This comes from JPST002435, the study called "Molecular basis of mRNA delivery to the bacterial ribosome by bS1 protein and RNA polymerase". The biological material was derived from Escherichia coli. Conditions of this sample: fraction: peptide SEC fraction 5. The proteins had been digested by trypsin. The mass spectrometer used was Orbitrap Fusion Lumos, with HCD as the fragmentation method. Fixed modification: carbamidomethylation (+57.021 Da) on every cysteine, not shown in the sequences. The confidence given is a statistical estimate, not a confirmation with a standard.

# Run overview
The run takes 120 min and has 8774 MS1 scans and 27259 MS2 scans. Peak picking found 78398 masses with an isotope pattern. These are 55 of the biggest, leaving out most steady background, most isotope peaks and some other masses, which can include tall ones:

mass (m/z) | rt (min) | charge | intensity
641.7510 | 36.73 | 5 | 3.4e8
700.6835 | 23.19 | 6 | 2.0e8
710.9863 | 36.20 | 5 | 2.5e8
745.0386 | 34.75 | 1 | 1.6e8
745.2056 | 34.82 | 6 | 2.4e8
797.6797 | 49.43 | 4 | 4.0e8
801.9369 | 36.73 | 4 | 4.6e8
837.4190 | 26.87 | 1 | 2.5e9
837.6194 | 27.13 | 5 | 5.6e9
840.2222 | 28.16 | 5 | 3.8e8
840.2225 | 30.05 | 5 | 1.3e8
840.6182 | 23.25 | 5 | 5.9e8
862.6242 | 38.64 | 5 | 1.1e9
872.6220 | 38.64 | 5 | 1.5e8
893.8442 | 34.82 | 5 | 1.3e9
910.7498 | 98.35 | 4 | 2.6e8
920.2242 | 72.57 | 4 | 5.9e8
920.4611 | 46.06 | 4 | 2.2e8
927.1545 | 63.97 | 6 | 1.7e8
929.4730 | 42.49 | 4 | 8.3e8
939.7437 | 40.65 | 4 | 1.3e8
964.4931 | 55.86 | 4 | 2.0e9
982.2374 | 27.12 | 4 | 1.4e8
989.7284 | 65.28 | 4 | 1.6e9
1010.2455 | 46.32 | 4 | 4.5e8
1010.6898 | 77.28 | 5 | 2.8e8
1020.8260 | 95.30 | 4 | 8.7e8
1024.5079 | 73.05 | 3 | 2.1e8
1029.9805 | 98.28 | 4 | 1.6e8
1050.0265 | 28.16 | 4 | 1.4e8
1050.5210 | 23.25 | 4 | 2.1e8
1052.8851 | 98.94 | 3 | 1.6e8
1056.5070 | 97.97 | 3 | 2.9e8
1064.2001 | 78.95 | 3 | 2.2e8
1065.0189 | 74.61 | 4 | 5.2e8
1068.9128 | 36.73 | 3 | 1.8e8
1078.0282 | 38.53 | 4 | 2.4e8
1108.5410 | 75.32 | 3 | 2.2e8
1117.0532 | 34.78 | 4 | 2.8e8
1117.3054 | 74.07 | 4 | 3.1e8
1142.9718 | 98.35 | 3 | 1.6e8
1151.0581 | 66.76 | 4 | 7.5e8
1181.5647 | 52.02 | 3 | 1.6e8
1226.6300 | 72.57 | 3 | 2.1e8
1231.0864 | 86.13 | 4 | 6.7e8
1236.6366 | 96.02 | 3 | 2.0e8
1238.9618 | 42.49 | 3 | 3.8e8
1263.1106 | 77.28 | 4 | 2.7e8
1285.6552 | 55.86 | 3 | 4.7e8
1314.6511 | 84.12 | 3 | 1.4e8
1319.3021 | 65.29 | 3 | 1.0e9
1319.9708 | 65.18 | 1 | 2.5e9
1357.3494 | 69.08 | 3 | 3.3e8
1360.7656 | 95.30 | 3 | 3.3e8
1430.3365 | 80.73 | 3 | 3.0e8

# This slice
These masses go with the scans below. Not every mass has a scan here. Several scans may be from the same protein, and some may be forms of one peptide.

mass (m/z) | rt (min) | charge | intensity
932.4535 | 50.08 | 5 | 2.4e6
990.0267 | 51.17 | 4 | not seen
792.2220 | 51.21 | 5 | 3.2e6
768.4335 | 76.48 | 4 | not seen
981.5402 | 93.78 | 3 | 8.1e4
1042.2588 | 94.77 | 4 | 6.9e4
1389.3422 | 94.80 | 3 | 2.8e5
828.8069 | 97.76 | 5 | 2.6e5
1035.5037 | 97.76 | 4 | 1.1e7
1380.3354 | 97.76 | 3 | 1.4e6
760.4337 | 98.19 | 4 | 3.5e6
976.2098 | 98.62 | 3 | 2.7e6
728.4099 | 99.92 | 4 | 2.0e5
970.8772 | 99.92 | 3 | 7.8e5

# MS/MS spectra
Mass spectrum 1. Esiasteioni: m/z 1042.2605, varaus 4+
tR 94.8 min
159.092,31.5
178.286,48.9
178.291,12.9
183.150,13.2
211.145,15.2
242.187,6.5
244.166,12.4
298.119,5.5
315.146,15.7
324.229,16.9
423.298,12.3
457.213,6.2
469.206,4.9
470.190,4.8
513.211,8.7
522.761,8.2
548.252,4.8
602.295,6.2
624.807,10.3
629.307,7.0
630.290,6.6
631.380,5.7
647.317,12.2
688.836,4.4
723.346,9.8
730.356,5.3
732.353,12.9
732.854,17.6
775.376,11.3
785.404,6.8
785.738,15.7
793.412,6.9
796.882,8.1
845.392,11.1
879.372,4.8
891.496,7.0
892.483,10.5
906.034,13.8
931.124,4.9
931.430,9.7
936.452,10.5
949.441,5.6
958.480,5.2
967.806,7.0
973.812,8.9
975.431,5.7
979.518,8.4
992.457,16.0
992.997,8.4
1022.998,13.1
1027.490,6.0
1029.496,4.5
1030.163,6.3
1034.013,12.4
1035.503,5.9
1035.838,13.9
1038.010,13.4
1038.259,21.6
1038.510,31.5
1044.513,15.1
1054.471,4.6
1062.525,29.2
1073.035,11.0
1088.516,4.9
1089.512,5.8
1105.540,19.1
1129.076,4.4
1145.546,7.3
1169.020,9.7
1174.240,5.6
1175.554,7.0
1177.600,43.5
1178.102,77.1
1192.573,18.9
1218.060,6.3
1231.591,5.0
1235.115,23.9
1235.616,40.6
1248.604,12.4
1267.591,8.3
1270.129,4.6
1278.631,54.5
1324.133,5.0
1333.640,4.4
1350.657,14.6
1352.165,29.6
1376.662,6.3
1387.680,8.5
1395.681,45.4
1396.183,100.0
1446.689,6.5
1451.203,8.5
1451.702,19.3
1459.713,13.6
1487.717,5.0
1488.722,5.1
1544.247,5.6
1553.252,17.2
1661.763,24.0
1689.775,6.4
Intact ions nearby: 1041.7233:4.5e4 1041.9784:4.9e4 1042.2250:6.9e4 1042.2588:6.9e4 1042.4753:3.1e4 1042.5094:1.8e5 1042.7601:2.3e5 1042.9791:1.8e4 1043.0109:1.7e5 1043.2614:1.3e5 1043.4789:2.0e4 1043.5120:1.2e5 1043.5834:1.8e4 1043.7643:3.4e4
Rank 1: QGGGTFVQSSLWQSFSDPLVELLSDHPESQYDLLETR
Confidence: 98%
Other candidates: nothing close
Source protein: Pyruvate dehydrogenase complex repressor (pdhR, P0ACM1)
Peak assignments:
y24 2+ isotope	1396.183
y20 2+ isotope	1178.102
y22 2+	1278.631
y24 2+	1395.681
y20 2+	1177.600
y21 2+ isotope	1235.616
parent-NH3 4+ 2nd isotope	1038.510
imm(W)	159.092
y23 2+	1352.165
b11	1062.525
y21 2+	1235.115
parent-NH3 4+ isotope	1038.259
y25-NH3 2+ isotope	1451.702
y20 3+ isotope	785.738
b11-H2O	1044.513
y11	1350.657
y26 3+ isotope	1035.838
y25 2+	1459.713
parent-NH3 4+	1038.010
y17 2+	1022.998
b12	1248.604
b7	647.317
b8	775.376
y14 2+	845.392
b10-H2O	931.430
y25-NH3 2+	1451.203
b7-H2O	629.307
y20 3+	785.404
b7-NH3	630.290
y14	1689.775
b13	1376.662
y26 3+	1035.503
y5	631.380
y26-NH3 2+	1544.247
b10	949.441
y16 2+	958.480
y12 isotope	1488.722
y12	1487.717
b6	548.252
y22-NH3 2+	1270.129
y11-NH3	1333.640
y19 2+	1129.076

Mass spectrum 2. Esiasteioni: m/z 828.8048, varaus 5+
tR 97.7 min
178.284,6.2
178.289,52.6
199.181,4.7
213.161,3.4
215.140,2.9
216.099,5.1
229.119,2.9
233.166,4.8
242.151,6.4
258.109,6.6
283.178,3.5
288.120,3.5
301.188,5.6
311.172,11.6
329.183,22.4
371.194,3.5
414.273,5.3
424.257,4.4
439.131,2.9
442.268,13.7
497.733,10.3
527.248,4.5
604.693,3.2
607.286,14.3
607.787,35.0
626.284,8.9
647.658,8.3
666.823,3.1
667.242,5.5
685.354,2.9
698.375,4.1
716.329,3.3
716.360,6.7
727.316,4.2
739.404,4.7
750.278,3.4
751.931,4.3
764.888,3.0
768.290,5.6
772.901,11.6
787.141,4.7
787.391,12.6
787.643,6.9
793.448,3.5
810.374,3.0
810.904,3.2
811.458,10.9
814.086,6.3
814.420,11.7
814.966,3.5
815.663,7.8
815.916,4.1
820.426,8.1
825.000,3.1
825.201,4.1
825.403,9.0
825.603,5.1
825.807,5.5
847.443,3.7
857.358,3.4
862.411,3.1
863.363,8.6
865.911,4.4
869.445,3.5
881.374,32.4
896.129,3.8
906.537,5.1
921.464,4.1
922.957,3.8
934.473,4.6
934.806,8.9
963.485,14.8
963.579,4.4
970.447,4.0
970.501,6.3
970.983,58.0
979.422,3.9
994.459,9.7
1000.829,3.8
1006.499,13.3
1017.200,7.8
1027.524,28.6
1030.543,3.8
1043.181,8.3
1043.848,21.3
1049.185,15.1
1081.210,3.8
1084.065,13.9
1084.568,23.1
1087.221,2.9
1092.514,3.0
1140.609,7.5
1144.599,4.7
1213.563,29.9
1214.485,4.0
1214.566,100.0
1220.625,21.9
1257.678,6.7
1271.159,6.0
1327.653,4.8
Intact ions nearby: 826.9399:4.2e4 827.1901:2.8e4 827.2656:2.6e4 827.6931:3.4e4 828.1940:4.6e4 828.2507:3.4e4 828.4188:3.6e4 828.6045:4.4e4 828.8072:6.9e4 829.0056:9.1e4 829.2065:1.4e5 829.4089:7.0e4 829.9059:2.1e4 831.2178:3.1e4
Rank 1: YCDLDTLLQESDFVCLILPLTDETHHLFGAEQFAK selected as M+1
Confidence: 90%
Other candidates: nothing close
Source protein: Glyoxylate/hydroxypyruvate reductase B (tkrA, P58220) (or a close relative)
Peak assignments:
y17 2+	970.983
b7	881.374
y18 2+	1027.524
y19 2+ isotope	1084.568
y21 2+	1220.625
y27 3+	1049.185
y25 3+	963.485
y19 2+	1084.065
y26 3+	1006.499
y21 3+ isotope	814.420
b8	994.459
parent-NH3 5+ isotope	825.403
y24 3+ isotope	934.806
b7-H2O	863.363
y17 3+	647.658
y20 2+	1140.609
internal GAE	258.109
y21 3+	814.086
b6	768.290
parent-NH3 5+ 3rd isotope	825.807
b5	667.242
parent-NH3 5+ 2nd isotope	825.603
y24 3+	934.473
y15 2+	865.911
parent-NH3 5+	825.201
y23 3+	896.129
internal LQE	371.194
b6-H2O	750.278
parent-H2O 5+	825.000
y18 3+	685.354
b3	439.131

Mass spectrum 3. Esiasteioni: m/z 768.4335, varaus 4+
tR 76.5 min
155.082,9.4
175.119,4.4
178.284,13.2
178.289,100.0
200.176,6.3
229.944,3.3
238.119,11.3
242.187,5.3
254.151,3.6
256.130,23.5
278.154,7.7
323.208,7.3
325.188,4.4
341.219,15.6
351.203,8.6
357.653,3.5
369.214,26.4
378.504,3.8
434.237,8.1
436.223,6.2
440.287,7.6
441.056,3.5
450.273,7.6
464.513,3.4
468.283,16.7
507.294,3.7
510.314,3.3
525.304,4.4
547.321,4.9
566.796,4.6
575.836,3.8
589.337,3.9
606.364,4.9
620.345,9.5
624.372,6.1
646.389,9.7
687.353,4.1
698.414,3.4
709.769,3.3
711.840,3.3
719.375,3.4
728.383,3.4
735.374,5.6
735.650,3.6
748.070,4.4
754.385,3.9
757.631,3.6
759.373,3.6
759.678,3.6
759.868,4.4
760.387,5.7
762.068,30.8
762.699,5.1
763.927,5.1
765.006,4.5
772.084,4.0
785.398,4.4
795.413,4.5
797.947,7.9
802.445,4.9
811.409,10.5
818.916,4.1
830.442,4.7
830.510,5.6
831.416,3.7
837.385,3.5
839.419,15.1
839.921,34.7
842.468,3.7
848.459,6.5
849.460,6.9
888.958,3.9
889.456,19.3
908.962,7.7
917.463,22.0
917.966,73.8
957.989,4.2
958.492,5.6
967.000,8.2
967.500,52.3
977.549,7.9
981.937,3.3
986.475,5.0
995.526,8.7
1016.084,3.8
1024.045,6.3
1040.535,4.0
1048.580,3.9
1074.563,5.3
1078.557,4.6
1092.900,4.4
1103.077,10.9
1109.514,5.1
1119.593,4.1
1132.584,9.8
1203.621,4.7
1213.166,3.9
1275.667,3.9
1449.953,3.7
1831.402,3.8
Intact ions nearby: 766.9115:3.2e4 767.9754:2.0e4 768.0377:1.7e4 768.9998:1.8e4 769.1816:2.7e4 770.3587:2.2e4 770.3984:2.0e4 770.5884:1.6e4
Rank 1: KILLM[+15.9949]HTPTVLTETVADTLM[+15.9949]ALVLSTAR
Confidence: 90%
Other candidates: nothing close
Source protein: Glyoxylate/hydroxypyruvate reductase B (tkrA, P58220) (or a close relative)
Peak assignments:
y6	646.389
b9 3+	351.203
y4	434.237
y9	977.549
b14 2+	797.947
y8	830.510
b2	242.187
parent-H2O 4+	763.927
y5	547.321
y1	175.119
b22 2+	1213.166
b10 2+	575.836

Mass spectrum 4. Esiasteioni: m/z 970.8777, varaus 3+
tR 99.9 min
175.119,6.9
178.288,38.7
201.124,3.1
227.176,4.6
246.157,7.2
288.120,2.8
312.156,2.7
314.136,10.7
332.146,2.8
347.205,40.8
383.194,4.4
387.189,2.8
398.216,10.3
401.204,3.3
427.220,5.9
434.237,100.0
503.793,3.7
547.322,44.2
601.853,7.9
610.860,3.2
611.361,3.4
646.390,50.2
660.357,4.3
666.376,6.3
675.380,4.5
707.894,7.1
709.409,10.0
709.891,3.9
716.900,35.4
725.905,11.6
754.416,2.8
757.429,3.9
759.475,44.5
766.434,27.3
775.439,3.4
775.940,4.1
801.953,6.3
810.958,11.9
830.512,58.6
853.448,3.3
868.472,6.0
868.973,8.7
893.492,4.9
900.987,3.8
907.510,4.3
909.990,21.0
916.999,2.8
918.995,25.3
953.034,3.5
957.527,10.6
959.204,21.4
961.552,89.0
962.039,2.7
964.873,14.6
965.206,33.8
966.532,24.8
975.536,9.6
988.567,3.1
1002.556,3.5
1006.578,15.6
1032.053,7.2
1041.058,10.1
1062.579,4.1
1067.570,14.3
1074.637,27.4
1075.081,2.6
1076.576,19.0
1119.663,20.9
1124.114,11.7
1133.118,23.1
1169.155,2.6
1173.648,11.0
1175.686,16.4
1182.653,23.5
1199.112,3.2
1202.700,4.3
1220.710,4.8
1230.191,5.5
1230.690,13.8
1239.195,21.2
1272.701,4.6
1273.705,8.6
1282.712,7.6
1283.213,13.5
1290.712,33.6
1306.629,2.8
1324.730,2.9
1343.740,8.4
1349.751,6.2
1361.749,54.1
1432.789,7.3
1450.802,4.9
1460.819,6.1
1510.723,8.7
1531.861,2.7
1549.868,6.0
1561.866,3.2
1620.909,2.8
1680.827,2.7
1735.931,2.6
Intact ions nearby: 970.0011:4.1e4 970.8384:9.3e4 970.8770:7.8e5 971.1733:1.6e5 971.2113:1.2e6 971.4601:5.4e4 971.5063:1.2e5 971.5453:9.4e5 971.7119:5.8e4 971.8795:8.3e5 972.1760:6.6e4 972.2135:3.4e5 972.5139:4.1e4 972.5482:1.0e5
Compared with scan 3, the neutral mass is about 160.09 Da lighter. Shared peaks include scan 3's y1, y4, y5, y6 and y8. Shifted by that mass, divided by the ion's charge: scan 3's b22 2+ to 1133.118 (b21 2+ here).
Rank 1: ILLMHTPTVLTETVADTLMALVLSTAR
Confidence: 99%
Other candidates: nothing close
Source protein: Glyoxylate/hydroxypyruvate reductase B (tkrA, P58220) (or a close relative)
Peak assignments:
y4	434.237
y9	961.552
y8	830.512
y13	1361.749
y6	646.390
y7	759.475
y5	547.322
y3	347.205
b13-H2O 2+	716.900
parent-NH3 3+	965.206
y12	1290.712
y10	1074.637
b14-H2O 2+	766.434
b17 2+	918.995
b18-H2O 2+	966.532
b22 2+	1182.653
b21 2+	1133.118
b23 2+	1239.195
b17-H2O 2+	909.990
b10	1119.663
b20 2+	1076.576
y11	1175.686
b9	1006.578
parent-H2O 3+	964.873
b20-H2O 2+	1067.570
b23-H2O 2+ isotope	1230.690
b24 2+ isotope	1283.213
b15 2+	810.958
b21-H2O 2+	1124.114
b13 2+	725.905
b22-H2O 2+	1173.648
internal TET-H2O	314.136
b19 2+	1041.058
b6	709.409
b18 2+	975.536
b16 2+ isotope	868.973
y13-H2O	1343.740
b11-H2O 2+	601.853
b24 2+	1282.712
b13-H2O	1432.789
b19-H2O 2+	1032.053
y2	246.157
y1	175.119
b12-H2O 2+	666.376
b15-H2O 2+	801.953
b12	1349.751
y14	1460.819
b16 2+	868.472
b14	1549.868
b23-H2O 2+	1230.191
b13	1450.802
b11	1220.710
y12-H2O	1272.701
b2	227.176
b12 2+	675.380
b11-H2O	1202.700
b8	907.510
b14 2+ isotope	775.940
b9 2+	503.793
y19 2+	1002.556
b14 2+	775.439
b11 2+ isotope	611.361
internal ETVA	401.204
y15	1561.866
b11 2+	610.860
internal TV	201.124
b9-H2O	988.567
internal TVAD	387.189
internal TET	332.146
b15	1620.909
internal ADT	288.120
b14-H2O	1531.861
b16	1735.931

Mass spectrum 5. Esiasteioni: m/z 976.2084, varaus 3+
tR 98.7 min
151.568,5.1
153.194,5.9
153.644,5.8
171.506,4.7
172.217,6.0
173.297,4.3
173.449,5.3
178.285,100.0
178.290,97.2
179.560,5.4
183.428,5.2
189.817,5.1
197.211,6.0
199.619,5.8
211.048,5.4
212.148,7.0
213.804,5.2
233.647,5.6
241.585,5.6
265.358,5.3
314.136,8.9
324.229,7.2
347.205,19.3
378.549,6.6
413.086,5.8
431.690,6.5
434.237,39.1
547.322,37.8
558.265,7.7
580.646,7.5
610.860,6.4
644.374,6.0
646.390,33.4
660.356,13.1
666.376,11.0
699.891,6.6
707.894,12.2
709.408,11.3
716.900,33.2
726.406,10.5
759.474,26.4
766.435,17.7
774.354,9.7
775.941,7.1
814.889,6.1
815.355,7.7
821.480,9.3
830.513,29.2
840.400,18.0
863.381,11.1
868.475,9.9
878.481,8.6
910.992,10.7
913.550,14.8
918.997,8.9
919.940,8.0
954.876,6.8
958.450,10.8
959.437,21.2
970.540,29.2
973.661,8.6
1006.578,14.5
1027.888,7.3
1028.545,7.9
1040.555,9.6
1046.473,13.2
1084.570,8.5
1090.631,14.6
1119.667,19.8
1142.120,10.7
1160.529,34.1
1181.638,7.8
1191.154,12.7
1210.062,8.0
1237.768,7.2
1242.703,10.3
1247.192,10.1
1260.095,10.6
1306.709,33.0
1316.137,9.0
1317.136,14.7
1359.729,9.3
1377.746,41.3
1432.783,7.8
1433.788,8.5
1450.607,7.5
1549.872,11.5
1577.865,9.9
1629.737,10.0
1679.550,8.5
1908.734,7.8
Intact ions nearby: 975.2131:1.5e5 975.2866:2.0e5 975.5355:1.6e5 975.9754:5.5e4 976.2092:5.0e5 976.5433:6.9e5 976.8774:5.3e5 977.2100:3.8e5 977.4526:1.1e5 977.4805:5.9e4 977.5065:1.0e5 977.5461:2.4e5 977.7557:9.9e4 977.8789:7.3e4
Relative to scan 4, the neutral mass is about 15.99 Da heavier. Shared peaks include that scan's b16 2+, b17 2+, y3, y4, y5, y6, y7 and y8. Moved by the same mass, divided by the ion's charge: that scan's b20 2+ to 1084.570, b23 2+ to 1247.192, y10 to 1090.631, y12 to 1306.709, y13 to 1377.746.
Rank 1: ILLMHTPTVLTETVADTLM[+15.9949]ALVLSTAR
Confidence: 99%
Other candidates: nothing close
Source protein: Glyoxylate/hydroxypyruvate reductase B (tkrA, P58220) (or a close relative)
Peak assignments:
y13	1377.746
y4	434.237
y5	547.322
y6	646.390
b13-H2O 2+	716.900
y12	1306.709
y8	830.513
parent-NH3 3+	970.540
y7	759.474
b10	1119.667
y3	347.205
b14-H2O 2+	766.435
y9-CH4SO	913.550
y10	1090.631
b9	1006.578
b14	1549.872
b6	709.408
b12-H2O 2+	666.376
y12-CH4SO	1242.703
b23 2+	1247.192
y15	1577.865
b16 2+	868.475
y13-H2O	1359.729
b17 2+	918.997
b20 2+	1084.570
b13-H2O isotope	1433.788
b13-H2O	1432.783
b22-H2O 2+	1181.638
parent-CH4SO 3+	954.876
b11 2+	610.860

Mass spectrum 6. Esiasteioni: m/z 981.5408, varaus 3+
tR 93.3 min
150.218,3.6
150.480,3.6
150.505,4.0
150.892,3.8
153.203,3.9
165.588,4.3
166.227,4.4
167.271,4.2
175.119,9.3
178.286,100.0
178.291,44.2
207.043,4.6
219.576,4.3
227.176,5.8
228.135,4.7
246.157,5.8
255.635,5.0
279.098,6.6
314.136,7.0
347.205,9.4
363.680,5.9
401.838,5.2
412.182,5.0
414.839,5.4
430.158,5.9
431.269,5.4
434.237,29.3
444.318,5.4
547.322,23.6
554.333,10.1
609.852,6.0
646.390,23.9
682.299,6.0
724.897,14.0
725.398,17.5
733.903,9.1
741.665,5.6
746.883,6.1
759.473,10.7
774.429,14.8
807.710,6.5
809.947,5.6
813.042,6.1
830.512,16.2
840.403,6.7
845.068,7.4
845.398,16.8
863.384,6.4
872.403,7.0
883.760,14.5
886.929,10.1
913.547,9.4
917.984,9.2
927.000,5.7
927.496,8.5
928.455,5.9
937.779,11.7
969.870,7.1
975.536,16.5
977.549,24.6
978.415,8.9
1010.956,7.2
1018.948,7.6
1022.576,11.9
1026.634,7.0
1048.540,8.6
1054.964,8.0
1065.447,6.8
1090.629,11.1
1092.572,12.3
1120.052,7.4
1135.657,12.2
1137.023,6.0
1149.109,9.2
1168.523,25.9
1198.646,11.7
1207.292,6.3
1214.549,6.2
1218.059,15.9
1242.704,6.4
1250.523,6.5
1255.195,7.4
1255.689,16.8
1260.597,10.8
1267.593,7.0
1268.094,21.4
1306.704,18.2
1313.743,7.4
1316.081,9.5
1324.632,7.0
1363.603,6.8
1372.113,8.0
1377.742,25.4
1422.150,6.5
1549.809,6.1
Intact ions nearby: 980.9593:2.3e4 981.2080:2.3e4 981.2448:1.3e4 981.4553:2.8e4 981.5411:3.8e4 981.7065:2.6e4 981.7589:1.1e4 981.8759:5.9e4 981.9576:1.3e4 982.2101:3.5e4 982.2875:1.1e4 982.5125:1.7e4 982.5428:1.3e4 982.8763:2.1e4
Compared with scan 5, this peptide measures about 16.00 Da heavier. Shared peaks include scan 5's y4, y5, y6, y7, y8, y10, y12 and y13. Shifted by that mass, divided by the ion's charge: that scan's b6 to 725.398, b9 to 1022.576, b10 to 1135.657, b17 2+ to 927.000, b20 2+ to 1092.572.
Rank 1: ILLM[+15.9949]HTPTVLTETVADTLM[+15.9949]ALVLSTAR
Confidence: 99%
Other candidates: nothing close
Source protein: Glyoxylate/hydroxypyruvate reductase B (tkrA, P58220) (or a close relative)
Peak assignments:
y4	434.237
y13	1377.742
y9	977.549
y6	646.390
y5	547.322
y12	1306.704
b6	725.398
b23 2+ isotope	1255.689
parent-H2O 3+	975.536
y8	830.512
b14-H2O 2+	774.429
b13-H2O 2+	724.897
b20 2+	1092.572
b10	1135.657
b9	1022.576
b22 2+	1198.646
y10	1090.629
y7	759.473
y9-CH4SO	913.547
y3	347.205
y1	175.119
b17-H2O 2+	917.984
b21 2+	1149.109
b13 2+	733.903
b17 2+ isotope	927.496
b23 2+	1255.195
y13-CH4SO	1313.743
y10-CH4SO	1026.634
y12-CH4SO	1242.704
b11-H2O 2+	609.852
y2	246.157
b2	227.176
b17 2+	927.000
b15-H2O 2+	809.947

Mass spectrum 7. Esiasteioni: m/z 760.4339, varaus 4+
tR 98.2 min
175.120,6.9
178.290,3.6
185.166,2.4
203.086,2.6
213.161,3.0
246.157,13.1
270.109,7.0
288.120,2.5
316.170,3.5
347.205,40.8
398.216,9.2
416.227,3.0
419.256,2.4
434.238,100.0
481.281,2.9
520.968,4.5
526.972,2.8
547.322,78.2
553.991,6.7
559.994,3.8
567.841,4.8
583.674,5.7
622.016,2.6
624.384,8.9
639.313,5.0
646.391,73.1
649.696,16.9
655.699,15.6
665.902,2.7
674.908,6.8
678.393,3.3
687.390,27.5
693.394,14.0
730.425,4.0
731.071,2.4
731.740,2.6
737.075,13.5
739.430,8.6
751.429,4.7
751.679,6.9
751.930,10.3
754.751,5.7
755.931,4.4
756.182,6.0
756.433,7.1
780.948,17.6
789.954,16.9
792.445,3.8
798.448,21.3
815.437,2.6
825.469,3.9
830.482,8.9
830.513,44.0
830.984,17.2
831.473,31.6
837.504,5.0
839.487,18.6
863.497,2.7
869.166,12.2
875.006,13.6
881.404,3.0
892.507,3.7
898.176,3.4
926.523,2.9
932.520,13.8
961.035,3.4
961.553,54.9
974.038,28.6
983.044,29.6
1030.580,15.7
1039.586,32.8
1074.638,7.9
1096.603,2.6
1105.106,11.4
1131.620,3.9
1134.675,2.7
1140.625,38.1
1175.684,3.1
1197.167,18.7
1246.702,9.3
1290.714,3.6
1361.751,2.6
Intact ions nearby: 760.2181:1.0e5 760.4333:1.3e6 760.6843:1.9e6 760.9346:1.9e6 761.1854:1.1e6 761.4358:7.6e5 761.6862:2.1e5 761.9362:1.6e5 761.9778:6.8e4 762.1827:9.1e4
Relative to scan 3, this peptide measures about 32.00 Da lighter. Recurring here: that scan's y1, y4, y5, y6 and y8. Shifted by that mass, divided by the ion's charge: that scan's b22 2+ to 1197.167.
Rank 1: KILLMHTPTVLTETVADTLMALVLSTAR
Confidence: 99%
Other candidates: nothing close
Source protein: Glyoxylate/hydroxypyruvate reductase B (tkrA, P58220) (or a close relative)
Peak assignments:
y4	434.238
y5	547.322
y6	646.391
y9	961.553
y8	830.513
y3	347.205
b21 2+	1140.625
b19 2+	1039.586
b23 3+	831.473
b18 2+	983.044
b18-H2O 2+	974.038
b22 3+	798.448
b22 2+	1197.167
b15 2+	839.487
b14-H2O 2+	780.948
b15-H2O 2+ isotope	830.984
b14 2+	789.954
b19-H2O 2+	1030.580
b18 3+	655.699
b19 3+	693.394
b17 2+	932.520
b16 2+	875.006
b20 3+	737.075
y2	246.157
b24 3+	869.166
b20 2+	1105.106
b23 2+	1246.702
b11 2+	624.384
b15-H2O 2+	830.482
b13 2+	739.430
y10	1074.638
parent-NH3 4+ isotope	756.433
internal ADT-H2O	270.109
y1	175.120
b12 2+	674.908
parent-NH3 4+	756.182
b16 3+	583.674
b7	837.504
b10 2+	567.841
parent-H2O 4+	755.931
b13-H2O 2+	730.425
b21-H2O 2+	1131.620
b15 3+	559.994
y12	1290.714
internal LMA	316.170
b25 3+	898.176
y11	1175.684
y4-H2O	416.227
internal VL	213.161
y9 2+	481.281
b14 3+	526.972
b10	1134.675
b12-H2O 2+	665.902
internal MA	203.086
b17 3+	622.016
y13	1361.751
b20-NH3 2+	1096.603
internal ADT	288.120
b7 2+	419.256
internal VL-CO	185.166

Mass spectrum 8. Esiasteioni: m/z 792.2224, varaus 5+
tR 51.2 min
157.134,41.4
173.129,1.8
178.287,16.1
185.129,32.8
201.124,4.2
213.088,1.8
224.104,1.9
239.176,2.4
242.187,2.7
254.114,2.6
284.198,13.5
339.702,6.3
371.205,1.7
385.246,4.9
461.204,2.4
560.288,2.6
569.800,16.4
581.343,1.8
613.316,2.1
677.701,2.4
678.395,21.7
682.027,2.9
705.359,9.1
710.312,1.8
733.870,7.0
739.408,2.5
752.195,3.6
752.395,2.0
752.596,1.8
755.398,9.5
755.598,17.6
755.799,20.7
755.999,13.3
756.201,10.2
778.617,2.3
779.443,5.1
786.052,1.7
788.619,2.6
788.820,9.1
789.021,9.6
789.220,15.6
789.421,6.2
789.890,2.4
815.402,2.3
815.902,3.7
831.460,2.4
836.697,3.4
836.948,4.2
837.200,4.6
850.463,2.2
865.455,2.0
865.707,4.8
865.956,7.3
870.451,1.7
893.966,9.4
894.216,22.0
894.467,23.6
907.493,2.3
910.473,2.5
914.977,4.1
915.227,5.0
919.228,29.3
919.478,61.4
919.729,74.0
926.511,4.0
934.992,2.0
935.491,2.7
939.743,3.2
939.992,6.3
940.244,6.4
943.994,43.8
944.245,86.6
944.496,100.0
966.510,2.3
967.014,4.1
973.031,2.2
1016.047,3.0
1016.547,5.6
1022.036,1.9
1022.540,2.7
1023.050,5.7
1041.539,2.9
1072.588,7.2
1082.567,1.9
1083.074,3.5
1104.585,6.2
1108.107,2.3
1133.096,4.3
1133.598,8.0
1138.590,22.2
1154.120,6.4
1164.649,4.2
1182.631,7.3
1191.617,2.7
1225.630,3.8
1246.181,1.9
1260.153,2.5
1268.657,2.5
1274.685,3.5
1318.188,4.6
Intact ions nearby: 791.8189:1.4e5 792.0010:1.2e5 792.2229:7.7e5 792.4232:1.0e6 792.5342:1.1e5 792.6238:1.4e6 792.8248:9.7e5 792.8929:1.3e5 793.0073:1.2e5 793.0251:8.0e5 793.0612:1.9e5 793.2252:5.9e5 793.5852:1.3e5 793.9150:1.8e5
Rank 1: AIVTNDSGLMHVAAALNRPLVALYGPSSPDFTPPLSHK
Confidence: 90%
Other candidates: nothing close
Source protein: Lipopolysaccharide heptosyltransferase 2 (waaF, P37692)
Peak assignments:
a2	157.134
b2	185.129
y10	1138.590
y6	678.395
y36 5+ 2nd isotope	755.799
y36 5+ isotope	755.598
y10 2+	569.800
parent-NH3 5+ 2nd isotope	789.220
b3	284.198
y36 5+ 3rd isotope	755.999
parent-NH3 5+ isotope	789.021
y36 5+	755.398
parent-NH3 5+	788.820
y13 2+	705.359
b21 2+	1072.588
y14 2+	733.870
y6 2+	339.702
parent-NH3 5+ 3rd isotope	789.421
b20 2+	1023.050
y7	779.443
b4	385.246
b23 2+	1164.649
b19 2+ isotope	967.014
y8	926.511
y11	1225.630
y15 2+ isotope	815.902
b25 2+	1274.685
y9	1041.539
y34 3+	1191.617
parent-H2O 5+	788.619
internal PDFT	461.204
b22 2+	1108.107
y15 2+	815.402
b19 2+	966.510
y11 2+	613.316
b24 2+	1246.181
y5	581.343
y3	371.205

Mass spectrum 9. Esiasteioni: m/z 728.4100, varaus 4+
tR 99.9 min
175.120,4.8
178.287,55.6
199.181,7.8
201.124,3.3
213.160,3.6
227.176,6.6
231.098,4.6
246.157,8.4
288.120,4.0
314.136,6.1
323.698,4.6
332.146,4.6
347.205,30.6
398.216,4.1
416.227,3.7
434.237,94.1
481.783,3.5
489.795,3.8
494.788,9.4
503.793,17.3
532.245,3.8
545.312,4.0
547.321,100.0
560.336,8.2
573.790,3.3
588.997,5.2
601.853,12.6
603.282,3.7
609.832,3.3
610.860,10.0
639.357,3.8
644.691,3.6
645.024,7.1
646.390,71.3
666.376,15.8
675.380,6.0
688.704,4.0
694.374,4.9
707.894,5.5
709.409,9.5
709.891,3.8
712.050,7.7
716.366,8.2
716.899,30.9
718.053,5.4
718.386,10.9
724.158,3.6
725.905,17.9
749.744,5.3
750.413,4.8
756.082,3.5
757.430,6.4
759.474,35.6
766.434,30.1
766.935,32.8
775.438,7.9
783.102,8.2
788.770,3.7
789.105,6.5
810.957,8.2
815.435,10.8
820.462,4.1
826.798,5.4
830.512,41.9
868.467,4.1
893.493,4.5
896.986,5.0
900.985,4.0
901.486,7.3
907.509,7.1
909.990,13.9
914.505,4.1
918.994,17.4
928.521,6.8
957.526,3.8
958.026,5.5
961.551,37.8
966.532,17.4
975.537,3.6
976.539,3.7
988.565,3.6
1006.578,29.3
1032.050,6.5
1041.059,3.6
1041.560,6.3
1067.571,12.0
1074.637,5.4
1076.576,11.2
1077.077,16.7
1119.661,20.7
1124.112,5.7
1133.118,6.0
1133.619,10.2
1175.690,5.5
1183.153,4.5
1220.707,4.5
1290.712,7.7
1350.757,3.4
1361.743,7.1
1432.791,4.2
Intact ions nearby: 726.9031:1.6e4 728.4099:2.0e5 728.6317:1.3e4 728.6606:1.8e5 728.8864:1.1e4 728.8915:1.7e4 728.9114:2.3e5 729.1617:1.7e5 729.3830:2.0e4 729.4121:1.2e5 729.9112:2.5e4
The same neutral mass as scan 4, at another charge and at about the same time. The peaks in common include scan 4's y6, y7, y8, y9, y10, y11, y12 and y13.
Rank 1: ILLMHTPTVLTETVADTLMALVLSTAR
Confidence: 99%
Other candidates: nothing close
Source protein: Glyoxylate/hydroxypyruvate reductase B (tkrA, P58220) (or a close relative)
Peak assignments:
y5	547.321
y4	434.237
y6	646.390
y8	830.512
y9	961.551
y7	759.474
b14-H2O 2+ isotope	766.935
b13-H2O 2+	716.899
y3	347.205
b14-H2O 2+	766.434
b9	1006.578
b10	1119.661
b13 2+	725.905
b18-H2O 2+	966.532
b17 2+	918.994
b9 2+	503.793
b20 2+ isotope	1077.077
b12-H2O 2+	666.376
b17-H2O 2+	909.990
b11-H2O 2+	601.853
b20-H2O 2+	1067.571
b20 2+	1076.576
b21 2+ isotope	1133.619
b11 2+	610.860
b6	709.409
b9-H2O 2+	494.788
y2	246.157
b10 2+	560.336
b15 2+	810.957
b14 2+	775.438
a2	199.181
y12	1290.712
b8	907.509
y13	1361.743
b2	227.176
b19-H2O 2+	1032.050
b19 2+ isotope	1041.560
internal TET-H2O	314.136
b12 2+	675.380
b21 2+	1133.118
b21-H2O 2+	1124.112
y11	1175.690
y10	1074.637
y1	175.120
internal TET	332.146
internal TE	231.098
y6 2+	323.698
b11	1220.707
b13-H2O	1432.791
b16 2+	868.467
internal ADT	288.120
y4-H2O	416.227
internal VL	213.160
b9-H2O	988.565
b19 2+	1041.059
b18 2+	975.537
parent-NH3 4+	724.158
internal TV	201.124

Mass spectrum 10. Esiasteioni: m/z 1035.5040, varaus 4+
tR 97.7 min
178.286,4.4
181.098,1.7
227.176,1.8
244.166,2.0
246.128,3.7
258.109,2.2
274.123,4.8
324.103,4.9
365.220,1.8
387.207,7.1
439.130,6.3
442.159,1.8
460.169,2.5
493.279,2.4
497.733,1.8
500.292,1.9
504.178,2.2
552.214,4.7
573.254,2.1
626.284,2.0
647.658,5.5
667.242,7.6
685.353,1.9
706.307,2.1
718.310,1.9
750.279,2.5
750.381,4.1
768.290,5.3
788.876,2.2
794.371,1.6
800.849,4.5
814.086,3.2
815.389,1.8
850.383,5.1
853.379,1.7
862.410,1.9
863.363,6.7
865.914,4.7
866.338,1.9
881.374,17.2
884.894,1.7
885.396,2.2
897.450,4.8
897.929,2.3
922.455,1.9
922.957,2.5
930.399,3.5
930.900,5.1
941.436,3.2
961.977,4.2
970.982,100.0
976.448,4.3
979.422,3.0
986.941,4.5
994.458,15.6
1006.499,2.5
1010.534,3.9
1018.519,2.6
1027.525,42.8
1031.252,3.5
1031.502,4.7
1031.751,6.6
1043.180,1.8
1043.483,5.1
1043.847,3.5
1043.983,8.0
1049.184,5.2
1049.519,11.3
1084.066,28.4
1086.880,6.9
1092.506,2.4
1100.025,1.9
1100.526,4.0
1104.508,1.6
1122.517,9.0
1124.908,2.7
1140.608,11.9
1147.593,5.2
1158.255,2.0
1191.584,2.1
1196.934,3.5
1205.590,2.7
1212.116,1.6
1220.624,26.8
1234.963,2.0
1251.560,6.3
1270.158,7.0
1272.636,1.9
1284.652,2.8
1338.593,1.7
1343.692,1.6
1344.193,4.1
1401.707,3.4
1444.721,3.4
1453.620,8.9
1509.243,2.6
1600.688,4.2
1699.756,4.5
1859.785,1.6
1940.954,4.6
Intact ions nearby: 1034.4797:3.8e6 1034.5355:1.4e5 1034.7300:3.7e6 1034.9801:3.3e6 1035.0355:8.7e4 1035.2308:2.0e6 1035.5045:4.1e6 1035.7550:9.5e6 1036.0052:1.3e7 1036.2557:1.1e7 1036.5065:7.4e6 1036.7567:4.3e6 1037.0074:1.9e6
Rank 1: YCDLDTLLQESDFVCLILPLTDETHHLFGAEQFAK
Confidence: 99%
Other candidates: nothing close
Source protein: Glyoxylate/hydroxypyruvate reductase B (tkrA, P58220) (or a close relative)
Peak assignments:
y17 2+	970.982
y18 2+	1027.525
y19 2+	1084.066
y21 2+	1220.624
b7	881.374
b8	994.458
y20 2+	1140.608
y27 3+ isotope	1049.519
b9	1122.517
b12	1453.620
b5	667.242
internal CLI	387.207
y22 2+	1270.158
y28 3+	1086.880
b7-H2O	863.363
parent-NH3 4+ 2nd isotope	1031.751
b3	439.130
b10	1251.560
y17 3+	647.658
b6	768.290
y27 3+	1049.184
y10	1147.593
b2	324.103
internal CL	274.123
y8	897.450
y15 2+	865.914
b4	552.214
parent-NH3 4+ isotope	1031.502
y17	1940.954
b14	1699.756
b8-H2O	976.448
y17-H2O 2+	961.977
b13	1600.688
y23 2+ isotope	1344.193
y7	750.381
y9	1010.534
internal CL-CO	246.128
parent-NH3 4+	1031.252
y25 2+	1444.721
y21 3+	814.086
y11	1284.652
y26 2+	1509.243
y18-H2O 2+	1018.519
b6-H2O	750.279
internal QESD	460.169
y26 3+	1006.499
y16 2+ isotope	922.957
y4	493.279
internal CDLD	504.178
internal QE	258.109
y30 3+	1158.255
y16 2+	922.455
internal CLIL	500.292
y18 3+	685.353
y33 3+	1272.636
y3	365.220
y14 2+	815.389
internal LL	227.176
b11	1338.593
a7	853.379
y21-NH3 2+	1212.116
b9-H2O	1104.508
y23 2+	1343.692
b15	1859.785

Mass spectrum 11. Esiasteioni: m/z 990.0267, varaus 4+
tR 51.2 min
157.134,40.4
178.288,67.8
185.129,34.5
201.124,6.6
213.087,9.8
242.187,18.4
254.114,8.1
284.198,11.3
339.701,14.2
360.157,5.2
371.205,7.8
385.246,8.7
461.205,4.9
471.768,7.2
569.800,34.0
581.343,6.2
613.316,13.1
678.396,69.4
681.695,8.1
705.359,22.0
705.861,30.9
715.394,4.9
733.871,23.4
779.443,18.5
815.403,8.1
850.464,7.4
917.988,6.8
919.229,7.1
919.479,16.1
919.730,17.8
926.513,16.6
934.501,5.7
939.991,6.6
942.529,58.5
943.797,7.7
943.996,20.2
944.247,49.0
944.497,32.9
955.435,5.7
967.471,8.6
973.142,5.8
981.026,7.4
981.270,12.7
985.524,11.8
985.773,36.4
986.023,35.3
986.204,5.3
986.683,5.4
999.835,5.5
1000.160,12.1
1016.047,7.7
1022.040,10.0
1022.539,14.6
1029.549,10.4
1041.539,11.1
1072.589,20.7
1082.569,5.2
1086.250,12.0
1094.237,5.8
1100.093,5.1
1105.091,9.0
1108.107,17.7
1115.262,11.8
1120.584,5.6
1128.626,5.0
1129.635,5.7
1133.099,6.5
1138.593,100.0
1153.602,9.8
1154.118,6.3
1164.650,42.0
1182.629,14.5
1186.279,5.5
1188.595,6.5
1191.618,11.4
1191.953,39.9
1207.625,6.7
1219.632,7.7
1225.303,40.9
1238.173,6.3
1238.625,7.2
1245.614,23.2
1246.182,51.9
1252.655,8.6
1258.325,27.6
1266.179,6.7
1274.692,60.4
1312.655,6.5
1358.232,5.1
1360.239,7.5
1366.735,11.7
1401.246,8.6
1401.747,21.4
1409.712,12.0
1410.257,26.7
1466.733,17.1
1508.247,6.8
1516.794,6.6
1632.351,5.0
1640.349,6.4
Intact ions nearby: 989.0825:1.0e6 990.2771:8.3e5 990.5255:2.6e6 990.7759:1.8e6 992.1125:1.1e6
The same neutral mass as scan 8, in a different charge state and at about the same time. The peaks in common include scan 8's y9, y10, y10 2+, y11 2+, y13 2+, y14 2+, y15 2+ and y34 3+.
Rank 1: AIVTNDSGLMHVAAALNRPLVALYGPSSPDFTPPLSHK
Confidence: 99%
Other candidates: nothing close
Source protein: Lipopolysaccharide heptosyltransferase 2 (waaF, P37692)
Peak assignments:
y10	1138.593
y6	678.396
b25 2+	1274.692
b24 2+	1246.182
y36 4+ isotope	944.247
b23 2+	1164.650
b36 3+	1225.303
a2	157.134
y34 3+ isotope	1191.953
parent-NH3 4+	985.773
parent-NH3 4+ isotope	986.023
b2	185.129
y10 2+	569.800
y36 4+ 2nd isotope	944.497
y13 2+ isotope	705.861
y36 3+	1258.325
b28 2+	1410.257
y14 2+	733.871
y13 2+	705.359
b28-NH3 2+	1401.747
b21 2+	1072.589
y36 4+	943.996
y7	779.443
y35 4+ 2nd isotope	919.730
b22 2+	1108.107
y14	1466.733
y8	926.513
y35 4+ isotope	919.479
y6 2+	339.701
y11 2+	613.316
y31 3+	1086.250
y13	1409.712
parent-H2O 4+	985.524
y32 3+	1115.262
b27 2+	1366.735
y34 3+	1191.618
b3	284.198
y9	1041.539
y29 3+	1029.549
internal PD	213.087
y33 3+	1153.602
b4	385.246
b28-H2O 2+	1401.246
y15 2+	815.403
y3	371.205
y26 2+	1360.239
b12	1238.625
y35 4+	919.229
b18 2+	917.988
y11-H2O	1207.625
b25-NH3 2+	1266.179
internal VT	201.124
y12	1312.655
b32 2+	1640.349
y5	581.343
y10-H2O	1120.584
internal PDF	360.157
b27-NH3 2+	1358.232
internal PDFT	461.205
b21 3+	715.394

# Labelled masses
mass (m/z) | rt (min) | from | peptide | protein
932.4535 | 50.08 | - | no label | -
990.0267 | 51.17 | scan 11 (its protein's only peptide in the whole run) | AIVTNDSGLMHVAAALNRPLVALYGPSSPDFTPPLSHK | waaF (rests on one peptide)
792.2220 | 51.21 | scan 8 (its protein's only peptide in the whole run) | AIVTNDSGLMHVAAALNRPLVALYGPSSPDFTPPLSHK | waaF (rests on one peptide)
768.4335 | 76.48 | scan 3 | KILLM[+15.9949]HTPTVLTETVADTLM[+15.9949]ALVLSTAR | tkrA (or a close relative)
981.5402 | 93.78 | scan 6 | ILLM[+15.9949]HTPTVLTETVADTLM[+15.9949]ALVLSTAR | tkrA (or a close relative)
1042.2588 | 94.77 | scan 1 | QGGGTFVQSSLWQSFSDPLVELLSDHPESQYDLLETR | pdhR
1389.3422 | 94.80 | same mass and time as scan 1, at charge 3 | QGGGTFVQSSLWQSFSDPLVELLSDHPESQYDLLETR | pdhR
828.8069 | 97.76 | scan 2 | YCDLDTLLQESDFVCLILPLTDETHHLFGAEQFAK selected as M+1 | tkrA (or a close relative)
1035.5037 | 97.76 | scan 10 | YCDLDTLLQESDFVCLILPLTDETHHLFGAEQFAK | tkrA (or a close relative)
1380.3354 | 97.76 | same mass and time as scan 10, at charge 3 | YCDLDTLLQESDFVCLILPLTDETHHLFGAEQFAK | tkrA (or a close relative)
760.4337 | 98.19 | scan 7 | KILLMHTPTVLTETVADTLMALVLSTAR | tkrA (or a close relative)
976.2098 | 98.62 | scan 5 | ILLMHTPTVLTETVADTLM[+15.9949]ALVLSTAR | tkrA (or a close relative)
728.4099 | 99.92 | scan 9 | ILLMHTPTVLTETVADTLMALVLSTAR | tkrA (or a close relative)
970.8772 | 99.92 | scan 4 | ILLMHTPTVLTETVADTLMALVLSTAR | tkrA (or a close relative)

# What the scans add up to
- Scans 2, 3, 4, 5, 6, 7, 9 and 10: 3 peptides of Glyoxylate/hydroxypyruvate reductase B (tkrA, P58220). These scans cover residues 89-116 and 191-225 of its 324 residues. Each could also come from a close relative.